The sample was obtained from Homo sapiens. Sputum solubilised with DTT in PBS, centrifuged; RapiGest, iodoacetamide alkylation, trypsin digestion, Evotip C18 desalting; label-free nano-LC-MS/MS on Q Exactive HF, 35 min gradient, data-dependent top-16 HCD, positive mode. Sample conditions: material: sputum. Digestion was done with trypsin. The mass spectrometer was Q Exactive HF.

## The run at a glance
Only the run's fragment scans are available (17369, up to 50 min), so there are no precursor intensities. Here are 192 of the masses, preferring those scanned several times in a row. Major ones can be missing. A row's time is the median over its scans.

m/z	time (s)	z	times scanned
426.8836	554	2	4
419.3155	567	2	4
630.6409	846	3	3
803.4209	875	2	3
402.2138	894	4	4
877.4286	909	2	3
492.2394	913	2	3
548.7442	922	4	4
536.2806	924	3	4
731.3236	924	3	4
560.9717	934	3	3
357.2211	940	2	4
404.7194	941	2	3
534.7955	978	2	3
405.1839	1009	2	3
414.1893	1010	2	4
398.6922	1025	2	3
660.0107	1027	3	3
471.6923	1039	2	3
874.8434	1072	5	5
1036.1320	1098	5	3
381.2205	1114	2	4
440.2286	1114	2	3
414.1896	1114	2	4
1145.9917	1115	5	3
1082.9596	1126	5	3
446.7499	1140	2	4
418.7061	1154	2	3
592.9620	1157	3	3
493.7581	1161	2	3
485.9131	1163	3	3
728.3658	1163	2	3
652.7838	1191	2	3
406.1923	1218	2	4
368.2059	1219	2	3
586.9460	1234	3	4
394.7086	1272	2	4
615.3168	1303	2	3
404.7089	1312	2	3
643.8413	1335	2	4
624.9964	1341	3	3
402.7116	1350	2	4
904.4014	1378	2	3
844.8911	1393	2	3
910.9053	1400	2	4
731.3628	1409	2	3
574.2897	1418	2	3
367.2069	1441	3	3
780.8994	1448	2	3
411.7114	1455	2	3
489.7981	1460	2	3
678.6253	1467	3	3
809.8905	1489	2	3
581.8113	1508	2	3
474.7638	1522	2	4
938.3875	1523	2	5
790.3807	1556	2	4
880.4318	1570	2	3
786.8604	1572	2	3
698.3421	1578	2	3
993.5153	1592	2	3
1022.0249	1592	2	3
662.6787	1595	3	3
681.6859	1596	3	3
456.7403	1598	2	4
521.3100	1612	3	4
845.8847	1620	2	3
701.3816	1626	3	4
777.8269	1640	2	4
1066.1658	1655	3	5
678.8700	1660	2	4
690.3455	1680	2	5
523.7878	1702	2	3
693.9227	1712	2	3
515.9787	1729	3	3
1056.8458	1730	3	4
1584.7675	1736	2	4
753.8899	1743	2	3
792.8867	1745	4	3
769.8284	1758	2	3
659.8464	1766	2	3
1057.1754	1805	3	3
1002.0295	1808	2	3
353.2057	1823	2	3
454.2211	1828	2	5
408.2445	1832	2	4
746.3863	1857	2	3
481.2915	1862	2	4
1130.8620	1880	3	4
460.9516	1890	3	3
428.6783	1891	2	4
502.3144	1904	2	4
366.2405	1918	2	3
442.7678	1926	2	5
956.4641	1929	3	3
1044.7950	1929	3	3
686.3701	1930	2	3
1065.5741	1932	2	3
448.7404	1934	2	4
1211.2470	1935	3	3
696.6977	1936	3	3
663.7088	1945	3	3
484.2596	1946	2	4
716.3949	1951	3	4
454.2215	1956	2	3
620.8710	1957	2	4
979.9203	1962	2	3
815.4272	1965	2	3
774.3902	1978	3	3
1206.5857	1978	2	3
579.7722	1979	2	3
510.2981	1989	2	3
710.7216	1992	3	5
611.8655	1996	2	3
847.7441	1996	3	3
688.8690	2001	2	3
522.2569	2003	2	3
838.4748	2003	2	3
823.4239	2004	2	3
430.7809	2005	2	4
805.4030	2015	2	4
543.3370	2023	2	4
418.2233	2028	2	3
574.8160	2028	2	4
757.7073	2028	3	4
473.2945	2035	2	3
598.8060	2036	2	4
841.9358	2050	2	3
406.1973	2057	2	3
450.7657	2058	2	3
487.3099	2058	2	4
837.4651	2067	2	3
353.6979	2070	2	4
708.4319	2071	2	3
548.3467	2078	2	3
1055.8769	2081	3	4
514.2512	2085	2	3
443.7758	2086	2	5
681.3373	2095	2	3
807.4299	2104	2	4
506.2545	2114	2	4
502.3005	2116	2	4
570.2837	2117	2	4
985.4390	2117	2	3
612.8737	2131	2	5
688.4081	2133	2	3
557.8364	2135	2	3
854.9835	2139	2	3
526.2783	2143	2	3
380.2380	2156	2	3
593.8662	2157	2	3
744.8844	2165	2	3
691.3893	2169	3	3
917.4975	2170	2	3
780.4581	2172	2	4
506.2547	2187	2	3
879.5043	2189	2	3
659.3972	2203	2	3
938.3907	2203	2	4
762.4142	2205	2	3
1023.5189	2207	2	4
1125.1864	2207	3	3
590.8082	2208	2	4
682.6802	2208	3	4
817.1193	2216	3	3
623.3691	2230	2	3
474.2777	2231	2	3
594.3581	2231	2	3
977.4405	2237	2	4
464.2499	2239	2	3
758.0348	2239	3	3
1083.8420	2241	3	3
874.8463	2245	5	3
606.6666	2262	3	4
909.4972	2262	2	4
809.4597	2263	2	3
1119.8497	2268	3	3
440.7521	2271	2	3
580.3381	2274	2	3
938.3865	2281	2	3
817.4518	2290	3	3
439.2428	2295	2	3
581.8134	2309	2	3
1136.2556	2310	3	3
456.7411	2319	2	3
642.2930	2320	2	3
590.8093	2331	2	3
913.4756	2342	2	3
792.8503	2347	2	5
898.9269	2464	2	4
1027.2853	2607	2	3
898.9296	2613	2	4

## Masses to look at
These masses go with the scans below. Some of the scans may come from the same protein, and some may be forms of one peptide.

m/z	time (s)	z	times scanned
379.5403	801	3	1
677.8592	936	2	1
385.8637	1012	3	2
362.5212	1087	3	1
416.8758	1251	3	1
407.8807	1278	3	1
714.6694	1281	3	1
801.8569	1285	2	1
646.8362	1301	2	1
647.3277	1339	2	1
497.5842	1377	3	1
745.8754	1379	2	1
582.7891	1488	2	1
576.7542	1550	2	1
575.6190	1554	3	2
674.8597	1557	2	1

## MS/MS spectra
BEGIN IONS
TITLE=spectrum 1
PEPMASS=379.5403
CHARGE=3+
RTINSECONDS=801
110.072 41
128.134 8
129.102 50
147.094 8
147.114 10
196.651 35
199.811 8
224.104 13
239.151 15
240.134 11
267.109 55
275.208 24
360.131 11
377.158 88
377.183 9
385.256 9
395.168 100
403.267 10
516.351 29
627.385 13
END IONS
What each peak is: 147.114 -> y_1 +K, 275.208 -> y_2 +K, 403.267 -> y_3 +Q, 516.351 -> y_4 +L, 267.109 -> b_2 +HE, 395.168 -> b_3 +Q, 129.102 -> y_1-H2O, 385.256 -> y_3-H2O, 627.385 -> y_5-H2O, 377.158 -> b_3-H2O, 110.072 -> H immonium
Hits:
#1 HEQPELQKK	almost certain, 99%

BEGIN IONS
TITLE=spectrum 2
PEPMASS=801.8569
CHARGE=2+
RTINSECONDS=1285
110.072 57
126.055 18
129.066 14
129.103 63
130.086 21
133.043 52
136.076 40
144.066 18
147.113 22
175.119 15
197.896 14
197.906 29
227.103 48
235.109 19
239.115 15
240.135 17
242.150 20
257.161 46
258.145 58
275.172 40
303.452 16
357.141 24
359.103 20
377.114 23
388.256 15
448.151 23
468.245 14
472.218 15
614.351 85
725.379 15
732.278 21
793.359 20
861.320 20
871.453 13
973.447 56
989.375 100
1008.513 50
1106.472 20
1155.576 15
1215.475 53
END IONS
What each peak is: 147.113 -> y_1 +K, 275.172 -> y_2 +Q, 388.256 -> y_3 +L, 614.351 -> y_5 +PE, 871.453 -> y_7 +EQ, 1008.513 -> y_8 +H, 1155.576 -> y_9 +F, 377.114 -> b_3 +DTC(cam), 448.151 -> b_4 +A, 732.278 -> b_6 +FH, 861.320 -> b_7 +E, 989.375 -> b_8 +Q, 1215.475 -> b_10 +PE, 129.103 -> y_1-H2O, 130.086 -> y_1-NH3, 257.161 -> y_2-H2O, 258.145 -> y_2-NH3, 725.379 -> y_6-NH3, 359.103 -> b_3-H2O, 793.359 -> precursor-NH3++, 227.103 -> int PE, 242.150 -> int LQ, 468.245 -> int QPEL, 110.072 -> H immonium, 133.043 -> C(cam) immonium
Hits:
#1 DTC(cam)AFHEQPELQK	highly likely, 90%

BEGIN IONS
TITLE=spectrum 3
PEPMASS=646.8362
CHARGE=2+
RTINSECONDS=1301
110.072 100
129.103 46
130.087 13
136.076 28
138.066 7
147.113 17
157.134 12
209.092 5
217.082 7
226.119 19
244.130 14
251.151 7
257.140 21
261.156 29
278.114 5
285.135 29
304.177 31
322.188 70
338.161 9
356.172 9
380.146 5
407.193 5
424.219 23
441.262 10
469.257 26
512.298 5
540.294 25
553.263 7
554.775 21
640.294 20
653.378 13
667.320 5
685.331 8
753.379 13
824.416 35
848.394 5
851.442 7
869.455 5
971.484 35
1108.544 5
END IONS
What each peak is: 147.113 -> y_1 +K, 261.156 -> y_2 +N, 424.219 -> y_3 +Y, 553.263 -> y_4 +E, 640.294 -> y_5 +S, 753.379 -> y_6 +I, 824.416 -> y_7 +A, 971.484 -> y_8 +F, 1108.544 -> y_9 +H, 554.775 -> y_9++, 322.188 -> b_3 +ALH, 469.257 -> b_4 +F, 540.294 -> b_5 +A, 653.378 -> b_6 +I, 869.455 -> b_8 +SE, 129.103 -> y_1-H2O, 130.087 -> y_1-NH3, 244.130 -> y_2-NH3, 407.193 -> y_3-NH3, 304.177 -> b_3-H2O, 851.442 -> b_8-H2O, 157.134 -> a_2, 441.262 -> a_4, 512.298 -> a_5, 217.082 -> int SE, 251.151 -> int LH, 257.140 -> int HF-CO, 278.114 -> int YN, 285.135 -> int HF, 356.172 -> int HFA, 380.146 -> int SEY, 110.072 -> H immonium, 136.076 -> Y immonium
Hits:
#1 ALHFAISEYNK	almost certain, 99%

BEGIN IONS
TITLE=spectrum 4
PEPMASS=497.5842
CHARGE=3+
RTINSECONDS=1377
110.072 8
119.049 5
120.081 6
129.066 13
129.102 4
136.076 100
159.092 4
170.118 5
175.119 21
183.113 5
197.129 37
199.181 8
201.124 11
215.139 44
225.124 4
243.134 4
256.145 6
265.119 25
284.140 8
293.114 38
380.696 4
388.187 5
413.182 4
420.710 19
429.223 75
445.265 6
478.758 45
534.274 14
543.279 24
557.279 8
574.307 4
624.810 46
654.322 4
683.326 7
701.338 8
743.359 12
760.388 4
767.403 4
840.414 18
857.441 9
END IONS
What each peak is: 175.119 -> y_1 +R, 445.265 -> y_3 +NR, 574.307 -> y_4 +E, 760.388 -> y_5 +W, 380.696 -> y_5++, 857.441 -> y_6 +P, 429.223 -> y_6++, 478.758 -> y_7++ +V, 543.279 -> y_8++ +E, 624.810 -> y_9++ +Y, 243.134 -> b_2 +EI, 557.279 -> y_4-NH3, 743.359 -> y_5-NH3, 840.414 -> y_6-NH3, 420.710 -> y_6-NH3++, 534.274 -> y_8-H2O++, 225.124 -> b_2-H2O, 388.187 -> b_3-H2O, 215.139 -> a_2, 197.129 -> int VP, 256.145 -> int PW-CO, 265.119 -> int YE-CO, 284.140 -> int PW, 293.114 -> int YE, 413.182 -> int PWE, 683.326 -> int PWENR, 136.076 -> Y immonium, 159.092 -> W immonium
Hits:
#1 EIYEVPWENRR	almost certain, 99%

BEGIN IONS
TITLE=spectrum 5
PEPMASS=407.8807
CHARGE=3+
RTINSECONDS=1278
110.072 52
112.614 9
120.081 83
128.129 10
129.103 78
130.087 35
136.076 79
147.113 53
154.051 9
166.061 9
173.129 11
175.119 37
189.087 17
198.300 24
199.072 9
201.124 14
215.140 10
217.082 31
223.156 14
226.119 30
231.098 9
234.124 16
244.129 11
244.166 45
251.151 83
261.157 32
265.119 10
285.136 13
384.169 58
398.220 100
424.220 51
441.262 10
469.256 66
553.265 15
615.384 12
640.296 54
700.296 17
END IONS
Against scan 3, this peptide measures about 71.04 Da lighter. The peaks in common include scan 3's y_1, y_2, y_3, y_4 and y_5. Moved by the same mass: that scan's b_3 to 251.151 (b_2 here), b_4 to 398.220 (b_3 here), b_5 to 469.256 (b_4 here).
What each peak is: 147.113 -> y_1 +K, 261.157 -> y_2 +N, 424.220 -> y_3 +Y, 553.265 -> y_4 +E, 640.296 -> y_5 +S, 251.151 -> b_2 +LH, 398.220 -> b_3 +F, 469.256 -> b_4 +A, 129.103 -> y_1-H2O, 130.087 -> y_1-NH3, 244.129 -> y_2-NH3, 223.156 -> a_2, 441.262 -> a_4, 173.129 -> int IS-CO, 189.087 -> int SE-CO, 199.072 -> int SE-H2O, 201.124 -> int IS, 217.082 -> int SE, 285.136 -> int HF, 110.072 -> H immonium, 120.081 -> F immonium, 136.076 -> Y immonium
Hits:
#1 LHFAISEYNK	almost certain, 99%

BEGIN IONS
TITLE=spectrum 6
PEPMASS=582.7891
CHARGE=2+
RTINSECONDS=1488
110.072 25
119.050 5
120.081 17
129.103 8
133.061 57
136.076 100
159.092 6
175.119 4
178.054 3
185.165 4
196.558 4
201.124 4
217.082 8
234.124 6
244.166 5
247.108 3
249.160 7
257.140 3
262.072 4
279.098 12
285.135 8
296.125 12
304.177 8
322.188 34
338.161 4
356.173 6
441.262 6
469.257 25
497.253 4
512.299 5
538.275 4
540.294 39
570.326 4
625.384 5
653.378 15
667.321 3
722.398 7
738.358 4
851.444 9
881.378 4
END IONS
Against scan 3, this peptide measures about 128.09 Da lighter. Recurring here: that scan's b_3, b_4, b_5 and b_6. Moved by the same mass: that scan's y_2 to 133.061 (y_1 here), y_3 to 296.125 (y_2 here).
What each peak is: 133.061 -> y_1 +N, 296.125 -> y_2 +Y, 322.188 -> b_3 +ALH, 469.257 -> b_4 +F, 540.294 -> b_5 +A, 653.378 -> b_6 +I, 279.098 -> y_2-NH3, 304.177 -> b_3-H2O, 722.398 -> b_7-H2O, 851.444 -> b_8-H2O, 441.262 -> a_4, 512.299 -> a_5, 625.384 -> a_6, 201.124 -> int IS, 217.082 -> int SE, 257.140 -> int HF-CO, 285.135 -> int HF, 356.173 -> int HFA, 110.072 -> H immonium, 120.081 -> F immonium, 136.076 -> Y immonium
Hits:
#1 ALHFAISEYN	almost certain, 99%

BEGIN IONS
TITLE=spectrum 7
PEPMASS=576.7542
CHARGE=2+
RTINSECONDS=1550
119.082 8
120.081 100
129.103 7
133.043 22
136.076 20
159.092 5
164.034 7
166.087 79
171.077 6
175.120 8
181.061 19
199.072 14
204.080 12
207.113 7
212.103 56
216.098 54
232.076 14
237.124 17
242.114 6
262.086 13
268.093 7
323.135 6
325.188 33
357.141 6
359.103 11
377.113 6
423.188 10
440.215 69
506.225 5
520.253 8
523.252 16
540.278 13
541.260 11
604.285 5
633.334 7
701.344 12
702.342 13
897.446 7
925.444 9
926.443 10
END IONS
What each peak is: 166.087 -> y_1 +F, 237.124 -> y_2 +A, 216.098 -> b_2 +SQ, 540.278 -> b_5 +PNL, 199.072 -> b_2-NH3, 523.252 -> b_5-NH3, 325.188 -> int PNL, 359.103 -> int DTC(cam)-H2O, 377.113 -> int DTC(cam), 440.215 -> int PNLD, 541.260 -> int PNLDT, 120.081 -> F immonium, 133.043 -> C(cam) immonium
Hits:
#1 SQPNLDTC(cam)AF	more likely than not, 80%
#2 other	less likely, 20%

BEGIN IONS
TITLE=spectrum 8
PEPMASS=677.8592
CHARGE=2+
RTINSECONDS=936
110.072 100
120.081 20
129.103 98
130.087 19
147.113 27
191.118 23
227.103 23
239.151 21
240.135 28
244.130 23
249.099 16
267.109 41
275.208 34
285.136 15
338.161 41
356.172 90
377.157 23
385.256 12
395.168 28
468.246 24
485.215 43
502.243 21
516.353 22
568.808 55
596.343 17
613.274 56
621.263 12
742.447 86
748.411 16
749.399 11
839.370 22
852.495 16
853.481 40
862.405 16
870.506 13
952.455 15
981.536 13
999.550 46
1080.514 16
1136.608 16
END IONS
Relative to scan 1, this peptide measures about 218.10 Da heavier. Shared peaks include that scan's y_1, y_2 and y_4. Moved by the same mass: scan 1's b_2 to 485.215 (b_4 here), b_3 to 613.274 (b_5 here).
What each peak is: 147.113 -> y_1 +K, 275.208 -> y_2 +K, 516.353 -> y_4 +LQ, 742.447 -> y_6 +PE, 870.506 -> y_7 +Q, 999.550 -> y_8 +E, 1136.608 -> y_9 +H, 568.808 -> y_9++, 356.172 -> b_3 +AFH, 485.215 -> b_4 +E, 613.274 -> b_5 +Q, 839.370 -> b_7 +PE, 952.455 -> b_8 +L, 1080.514 -> b_9 +Q, 129.103 -> y_1-H2O, 130.087 -> y_1-NH3, 385.256 -> y_3-H2O, 852.495 -> y_7-H2O, 853.481 -> y_7-NH3, 981.536 -> y_8-H2O, 338.161 -> b_3-H2O, 191.118 -> a_2, 227.103 -> int PE, 249.099 -> int HE-H2O, 267.109 -> int HE, 285.136 -> int FH, 377.157 -> int HEQ-H2O, 395.168 -> int HEQ, 468.246 -> int QPEL, 596.343 -> int PELQK, 110.072 -> H immonium, 120.081 -> F immonium
Hits:
#1 AFHEQPELQKK	almost certain, 99%

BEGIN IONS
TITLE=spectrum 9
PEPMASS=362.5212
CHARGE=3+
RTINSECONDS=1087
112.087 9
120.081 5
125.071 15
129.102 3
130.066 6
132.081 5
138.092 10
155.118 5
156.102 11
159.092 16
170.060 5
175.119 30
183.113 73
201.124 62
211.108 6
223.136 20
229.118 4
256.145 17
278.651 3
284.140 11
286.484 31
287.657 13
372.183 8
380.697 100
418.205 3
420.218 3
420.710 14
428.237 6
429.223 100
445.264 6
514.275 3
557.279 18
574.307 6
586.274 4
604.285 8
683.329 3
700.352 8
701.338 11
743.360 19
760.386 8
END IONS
Relative to scan 4, the neutral mass is about 405.19 Da lighter. Shared peaks include scan 4's y_1, y_3, y_4, y_5, y_5++ and y_6++.
What each peak is: 175.119 -> y_1 +R, 445.264 -> y_3 +NR, 223.136 -> y_3++, 574.307 -> y_4 +E, 287.657 -> y_4++, 760.386 -> y_5 +W, 380.697 -> y_5++, 429.223 -> y_6++ +P, 286.484 -> y_6+++, 229.118 -> b_2 +EV, 428.237 -> y_3-NH3, 557.279 -> y_4-NH3, 278.651 -> y_4-H2O++, 743.360 -> y_5-NH3, 372.183 -> y_5-NH3++, 420.218 -> y_6-H2O++, 420.710 -> y_6-NH3++, 211.108 -> b_2-H2O, 201.124 -> a_2, 256.145 -> int PW-CO, 284.140 -> int PW, 586.274 -> int WENR, 683.329 -> int PWENR, 112.087 -> R-NH3 immonium, 159.092 -> W immonium
Hits:
#1 EVPWENRR	almost certain, 99%

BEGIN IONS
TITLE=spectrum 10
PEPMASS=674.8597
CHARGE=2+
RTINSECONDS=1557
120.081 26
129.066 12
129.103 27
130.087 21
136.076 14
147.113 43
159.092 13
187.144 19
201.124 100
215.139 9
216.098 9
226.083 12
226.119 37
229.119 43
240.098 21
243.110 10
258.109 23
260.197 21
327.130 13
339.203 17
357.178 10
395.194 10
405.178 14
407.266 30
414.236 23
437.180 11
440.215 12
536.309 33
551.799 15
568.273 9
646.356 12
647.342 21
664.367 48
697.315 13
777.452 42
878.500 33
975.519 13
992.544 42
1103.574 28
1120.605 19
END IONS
What each peak is: 147.113 -> y_1 +K, 260.197 -> y_2 +L, 407.266 -> y_3 +F, 536.309 -> y_4 +E, 664.367 -> y_5 +Q, 777.452 -> y_6 +L, 878.500 -> y_7 +T, 992.544 -> y_8 +N, 1120.605 -> y_9 +Q, 229.119 -> b_2 +VE, 357.178 -> b_3 +Q, 129.103 -> y_1-H2O, 130.087 -> y_1-NH3, 646.356 -> y_5-H2O, 647.342 -> y_5-NH3, 975.519 -> y_8-NH3, 1103.574 -> y_9-NH3, 551.799 -> y_9-H2O++, 201.124 -> a_2, 187.144 -> int TL-CO, 215.139 -> int TL, 216.098 -> int NT, 240.098 -> int EQ-H2O, 243.110 -> int QN, 258.109 -> int EQ, 405.178 -> int QEF, 120.081 -> F immonium
Hits:
#1 VEQNTLQEFLK	almost certain, 99%

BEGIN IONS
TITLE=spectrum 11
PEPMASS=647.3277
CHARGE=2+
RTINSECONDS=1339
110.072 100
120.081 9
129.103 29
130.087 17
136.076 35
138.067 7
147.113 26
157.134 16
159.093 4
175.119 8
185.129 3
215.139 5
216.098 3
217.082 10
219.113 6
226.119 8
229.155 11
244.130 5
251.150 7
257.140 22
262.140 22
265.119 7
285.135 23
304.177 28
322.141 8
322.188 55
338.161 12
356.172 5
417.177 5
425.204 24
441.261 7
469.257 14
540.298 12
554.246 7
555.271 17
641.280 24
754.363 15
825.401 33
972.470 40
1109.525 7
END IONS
Compared with scan 3, the neutral mass is about 0.98 Da heavier. Shared peaks include scan 3's b_3, b_4, b_5 and y_1. Shifted by that mass: that scan's y_2 to 262.140, y_3 to 425.204, y_4 to 554.246, y_5 to 641.280, y_6 to 754.363.
What each peak is: 147.113 -> y_1 +K, 262.140 -> y_2 +N(deam), 425.204 -> y_3 +Y, 554.246 -> y_4 +E, 641.280 -> y_5 +S, 754.363 -> y_6 +I, 825.401 -> y_7 +A, 972.470 -> y_8 +F, 1109.525 -> y_9 +H, 555.271 -> y_9++, 185.129 -> b_2 +AL, 322.188 -> b_3 +H, 469.257 -> b_4 +F, 540.298 -> b_5 +A, 129.103 -> y_1-H2O, 130.087 -> y_1-NH3, 244.130 -> y_2-H2O, 304.177 -> b_3-H2O, 157.134 -> a_2, 441.261 -> a_4, 217.082 -> int SE, 219.113 -> int FA, 251.150 -> int LH, 257.140 -> int HF-CO, 285.135 -> int HF, 356.172 -> int HFA, 110.072 -> H immonium, 120.081 -> F immonium, 136.076 -> Y immonium
Hits:
#1 ALHFAISEYN(deam)K	almost certain, 99%

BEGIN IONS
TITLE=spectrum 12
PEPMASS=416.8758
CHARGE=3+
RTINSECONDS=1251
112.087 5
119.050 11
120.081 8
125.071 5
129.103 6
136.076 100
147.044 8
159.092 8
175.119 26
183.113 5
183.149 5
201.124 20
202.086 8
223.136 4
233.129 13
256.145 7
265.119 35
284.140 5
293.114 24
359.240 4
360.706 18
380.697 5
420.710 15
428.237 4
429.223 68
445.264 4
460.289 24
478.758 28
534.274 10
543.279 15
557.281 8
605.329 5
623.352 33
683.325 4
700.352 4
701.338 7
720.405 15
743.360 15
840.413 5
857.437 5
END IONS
Against scan 9, the neutral mass is about 163.06 Da heavier. The peaks in common include that scan's y_1, y_3, y_3++, y_5++ and y_6++.
What each peak is: 175.119 -> y_1 +R, 445.264 -> y_3 +NR, 223.136 -> y_3++, 380.697 -> y_5++ +WE, 857.437 -> y_6 +P, 429.223 -> y_6++, 478.758 -> y_7++ +V, 543.279 -> y_8++ +E, 293.114 -> b_2 +YE, 428.237 -> y_3-NH3, 557.281 -> y_4-NH3, 743.360 -> y_5-NH3, 840.413 -> y_6-NH3, 420.710 -> y_6-NH3++, 534.274 -> y_8-H2O++, 265.119 -> a_2, 256.145 -> int PW-CO, 284.140 -> int PW, 683.325 -> int PWENR, 112.087 -> R-NH3 immonium, 136.076 -> Y immonium, 159.092 -> W immonium
Hits:
#1 YEVPWENRR	almost certain, 99%

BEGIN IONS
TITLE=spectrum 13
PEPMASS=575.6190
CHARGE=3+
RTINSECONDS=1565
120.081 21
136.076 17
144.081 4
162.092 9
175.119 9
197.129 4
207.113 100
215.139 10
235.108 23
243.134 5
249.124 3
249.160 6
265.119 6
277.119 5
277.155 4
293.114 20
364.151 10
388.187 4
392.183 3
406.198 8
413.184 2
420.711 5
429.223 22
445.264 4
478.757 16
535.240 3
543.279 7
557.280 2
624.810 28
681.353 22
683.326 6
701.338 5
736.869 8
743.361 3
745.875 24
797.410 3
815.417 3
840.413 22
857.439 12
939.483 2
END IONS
Against scan 4, this peptide measures about 234.10 Da heavier. The peaks in common include that scan's y_1, y_3, y_6, y_6++, y_7++, y_8++ and y_9++.
What each peak is: 175.119 -> y_1 +R, 445.264 -> y_3 +NR, 857.439 -> y_6 +PWE, 429.223 -> y_6++, 478.757 -> y_7++ +V, 543.279 -> y_8++ +E, 624.810 -> y_9++ +Y, 681.353 -> y_10++ +I, 745.875 -> y_11++ +E, 235.108 -> b_2 +SF, 364.151 -> b_3 +E, 557.280 -> y_4-NH3, 743.361 -> y_5-NH3, 840.413 -> y_6-NH3, 420.711 -> y_6-NH3++, 939.483 -> y_7-NH3, 736.869 -> y_11-H2O++, 207.113 -> a_2, 197.129 -> int VP, 215.139 -> int EI-CO, 243.134 -> int EI, 249.124 -> int FE-CO, 249.160 -> int IY-CO, 265.119 -> int YE-CO, 277.119 -> int FE, 277.155 -> int IY, 293.114 -> int YE, 388.187 -> int EIY-H2O, 392.183 -> int YEV, 406.198 -> int EIY, 413.184 -> int PWE, 535.240 -> int EIYE, 683.326 -> int PWENR, 120.081 -> F immonium, 136.076 -> Y immonium
Hits:
#1 SFEIYEVPWENRR	almost certain, 99%

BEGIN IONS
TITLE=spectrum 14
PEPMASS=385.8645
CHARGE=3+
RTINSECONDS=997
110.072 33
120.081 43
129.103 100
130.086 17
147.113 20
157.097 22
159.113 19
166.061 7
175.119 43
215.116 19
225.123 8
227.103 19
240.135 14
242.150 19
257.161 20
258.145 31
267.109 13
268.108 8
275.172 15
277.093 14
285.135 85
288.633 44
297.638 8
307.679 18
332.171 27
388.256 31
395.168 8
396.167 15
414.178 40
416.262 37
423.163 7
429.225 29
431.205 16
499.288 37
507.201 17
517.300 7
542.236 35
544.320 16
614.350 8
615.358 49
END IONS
Relative to scan 2, this peptide measures about 447.13 Da lighter. The peaks in common include scan 2's y_1, y_2, y_3 and y_5. Shifted by that mass: that scan's b_8 to 542.236 (b_4 here).
What each peak is: 147.113 -> y_1 +K, 275.172 -> y_2 +Q, 388.256 -> y_3 +L, 517.300 -> y_4 +E, 614.350 -> y_5 +P, 307.679 -> y_5++, 285.135 -> b_2 +FH, 414.178 -> b_3 +E, 542.236 -> b_4 +Q, 129.103 -> y_1-H2O, 130.086 -> y_1-NH3, 257.161 -> y_2-H2O, 258.145 -> y_2-NH3, 499.288 -> y_4-H2O, 396.167 -> b_3-H2O, 227.103 -> int PE, 242.150 -> int LQ, 267.109 -> int HE, 395.168 -> int HEQ, 110.072 -> H immonium, 120.081 -> F immonium
Hits:
#1 FHEQPELQK	almost certain, 99%

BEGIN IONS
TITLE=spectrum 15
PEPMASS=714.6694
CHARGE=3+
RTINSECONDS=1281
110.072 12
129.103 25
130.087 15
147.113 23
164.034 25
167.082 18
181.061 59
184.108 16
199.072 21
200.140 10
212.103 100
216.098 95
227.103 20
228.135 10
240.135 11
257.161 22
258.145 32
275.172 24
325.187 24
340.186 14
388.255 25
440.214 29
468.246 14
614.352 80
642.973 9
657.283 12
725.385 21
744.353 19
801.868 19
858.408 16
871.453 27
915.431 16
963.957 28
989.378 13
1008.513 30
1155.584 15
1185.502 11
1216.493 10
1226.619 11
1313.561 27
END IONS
Compared with scan 2, this peptide measures about 539.29 Da heavier. Recurring here: scan 2's y_1, y_2, y_3, y_5, y_7, y_8 and y_9.
What each peak is: 147.113 -> y_1 +K, 275.172 -> y_2 +Q, 388.255 -> y_3 +L, 614.352 -> y_5 +PE, 871.453 -> y_7 +EQ, 1008.513 -> y_8 +H, 1155.584 -> y_9 +F, 1226.619 -> y_10 +A, 744.353 -> y_12++ +TC(cam), 801.868 -> y_13++ +D, 858.408 -> y_14++ +L, 915.431 -> y_15++ +N, 963.957 -> y_16++ +P, 642.973 -> y_16+++, 216.098 -> b_2 +SQ, 129.103 -> y_1-H2O, 130.087 -> y_1-NH3, 257.161 -> y_2-H2O, 258.145 -> y_2-NH3, 725.385 -> y_6-NH3, 199.072 -> b_2-NH3, 184.108 -> int PN-CO, 200.140 -> int NL-CO, 212.103 -> int PN, 227.103 -> int PE, 228.135 -> int NL, 325.187 -> int PNL, 340.186 -> int PEL, 440.214 -> int PNLD, 468.246 -> int QPEL, 110.072 -> H immonium
Hits:
#1 SQPNLDTC(cam)AFHEQPELQK	almost certain, 99%

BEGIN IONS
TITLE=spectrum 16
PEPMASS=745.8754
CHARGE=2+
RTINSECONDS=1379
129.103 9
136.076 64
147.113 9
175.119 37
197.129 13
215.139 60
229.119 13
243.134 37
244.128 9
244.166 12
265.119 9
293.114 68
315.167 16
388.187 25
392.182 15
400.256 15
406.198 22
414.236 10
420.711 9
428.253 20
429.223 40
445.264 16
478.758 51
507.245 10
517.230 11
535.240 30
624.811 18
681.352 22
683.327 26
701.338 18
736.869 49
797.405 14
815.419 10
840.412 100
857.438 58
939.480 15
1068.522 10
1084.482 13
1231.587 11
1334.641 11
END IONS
The same neutral mass as scan 4, in a different charge state and at about the same time. The peaks in common include that scan's b_2, y_1, y_3, y_6, y_6++, y_7++ and y_9++.
What each peak is: 175.119 -> y_1 +R, 445.264 -> y_3 +NR, 857.438 -> y_6 +PWE, 429.223 -> y_6++, 478.758 -> y_7++ +V, 624.811 -> y_9++ +YE, 681.352 -> y_10++ +I, 243.134 -> b_2 +EI, 406.198 -> b_3 +Y, 535.240 -> b_4 +E, 840.412 -> y_6-NH3, 420.711 -> y_6-NH3++, 939.480 -> y_7-NH3, 1068.522 -> y_8-NH3, 1231.587 -> y_9-NH3, 388.187 -> b_3-H2O, 517.230 -> b_4-H2O, 215.139 -> a_2, 507.245 -> a_4, 736.869 -> precursor-H2O++, 197.129 -> int VP, 229.119 -> int EV, 265.119 -> int YE-CO, 293.114 -> int YE, 392.182 -> int YEV, 683.327 -> int PWENR, 136.076 -> Y immonium
Hits:
#1 EIYEVPWENRR	almost certain, 99%

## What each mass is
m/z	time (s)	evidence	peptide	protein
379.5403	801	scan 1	HEQPELQKK	CST1 (or a close relative)
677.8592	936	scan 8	AFHEQPELQKK	CST1 (or a close relative)
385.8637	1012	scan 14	FHEQPELQK	CST1 (or a close relative)
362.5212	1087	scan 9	EVPWENRR	CST1
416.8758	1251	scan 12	YEVPWENRR	CST1
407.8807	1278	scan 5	LHFAISEYNK	CST1 (or a close relative)
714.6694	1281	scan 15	SQPNLDTC(cam)AFHEQPELQK	CST1 (or a close relative)
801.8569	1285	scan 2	DTC(cam)AFHEQPELQK	CST1 (or a close relative)
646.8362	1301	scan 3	ALHFAISEYNK	CST1 (or a close relative)
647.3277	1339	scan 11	ALHFAISEYN(deam)K	CST1 (or a close relative)
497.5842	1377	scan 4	EIYEVPWENRR	CST1
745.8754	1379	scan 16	EIYEVPWENRR	CST1
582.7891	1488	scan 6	ALHFAISEYN	CST1 (or a close relative)
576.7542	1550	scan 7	SQPNLDTC(cam)AF (uncertain)	CST1 (or a close relative), if the peptide is right
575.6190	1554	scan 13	SFEIYEVPWENRR	CST1
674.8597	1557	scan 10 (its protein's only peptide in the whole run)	VEQNTLQEFLK	SH3BGRL3 (rests on one peptide)

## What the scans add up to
- Scans 1, 2, 3, 4, 5, 6, 8, 9, 11, 12, 13, 14, 15 and 16: 12 peptides of Cystatin-SN (CST1, P01037). These scans cover residues 47-57, 97-115 and 119-131 of its 141 residues. 8 of the peptides could also come from a close relative. Scan 7 may belong here too.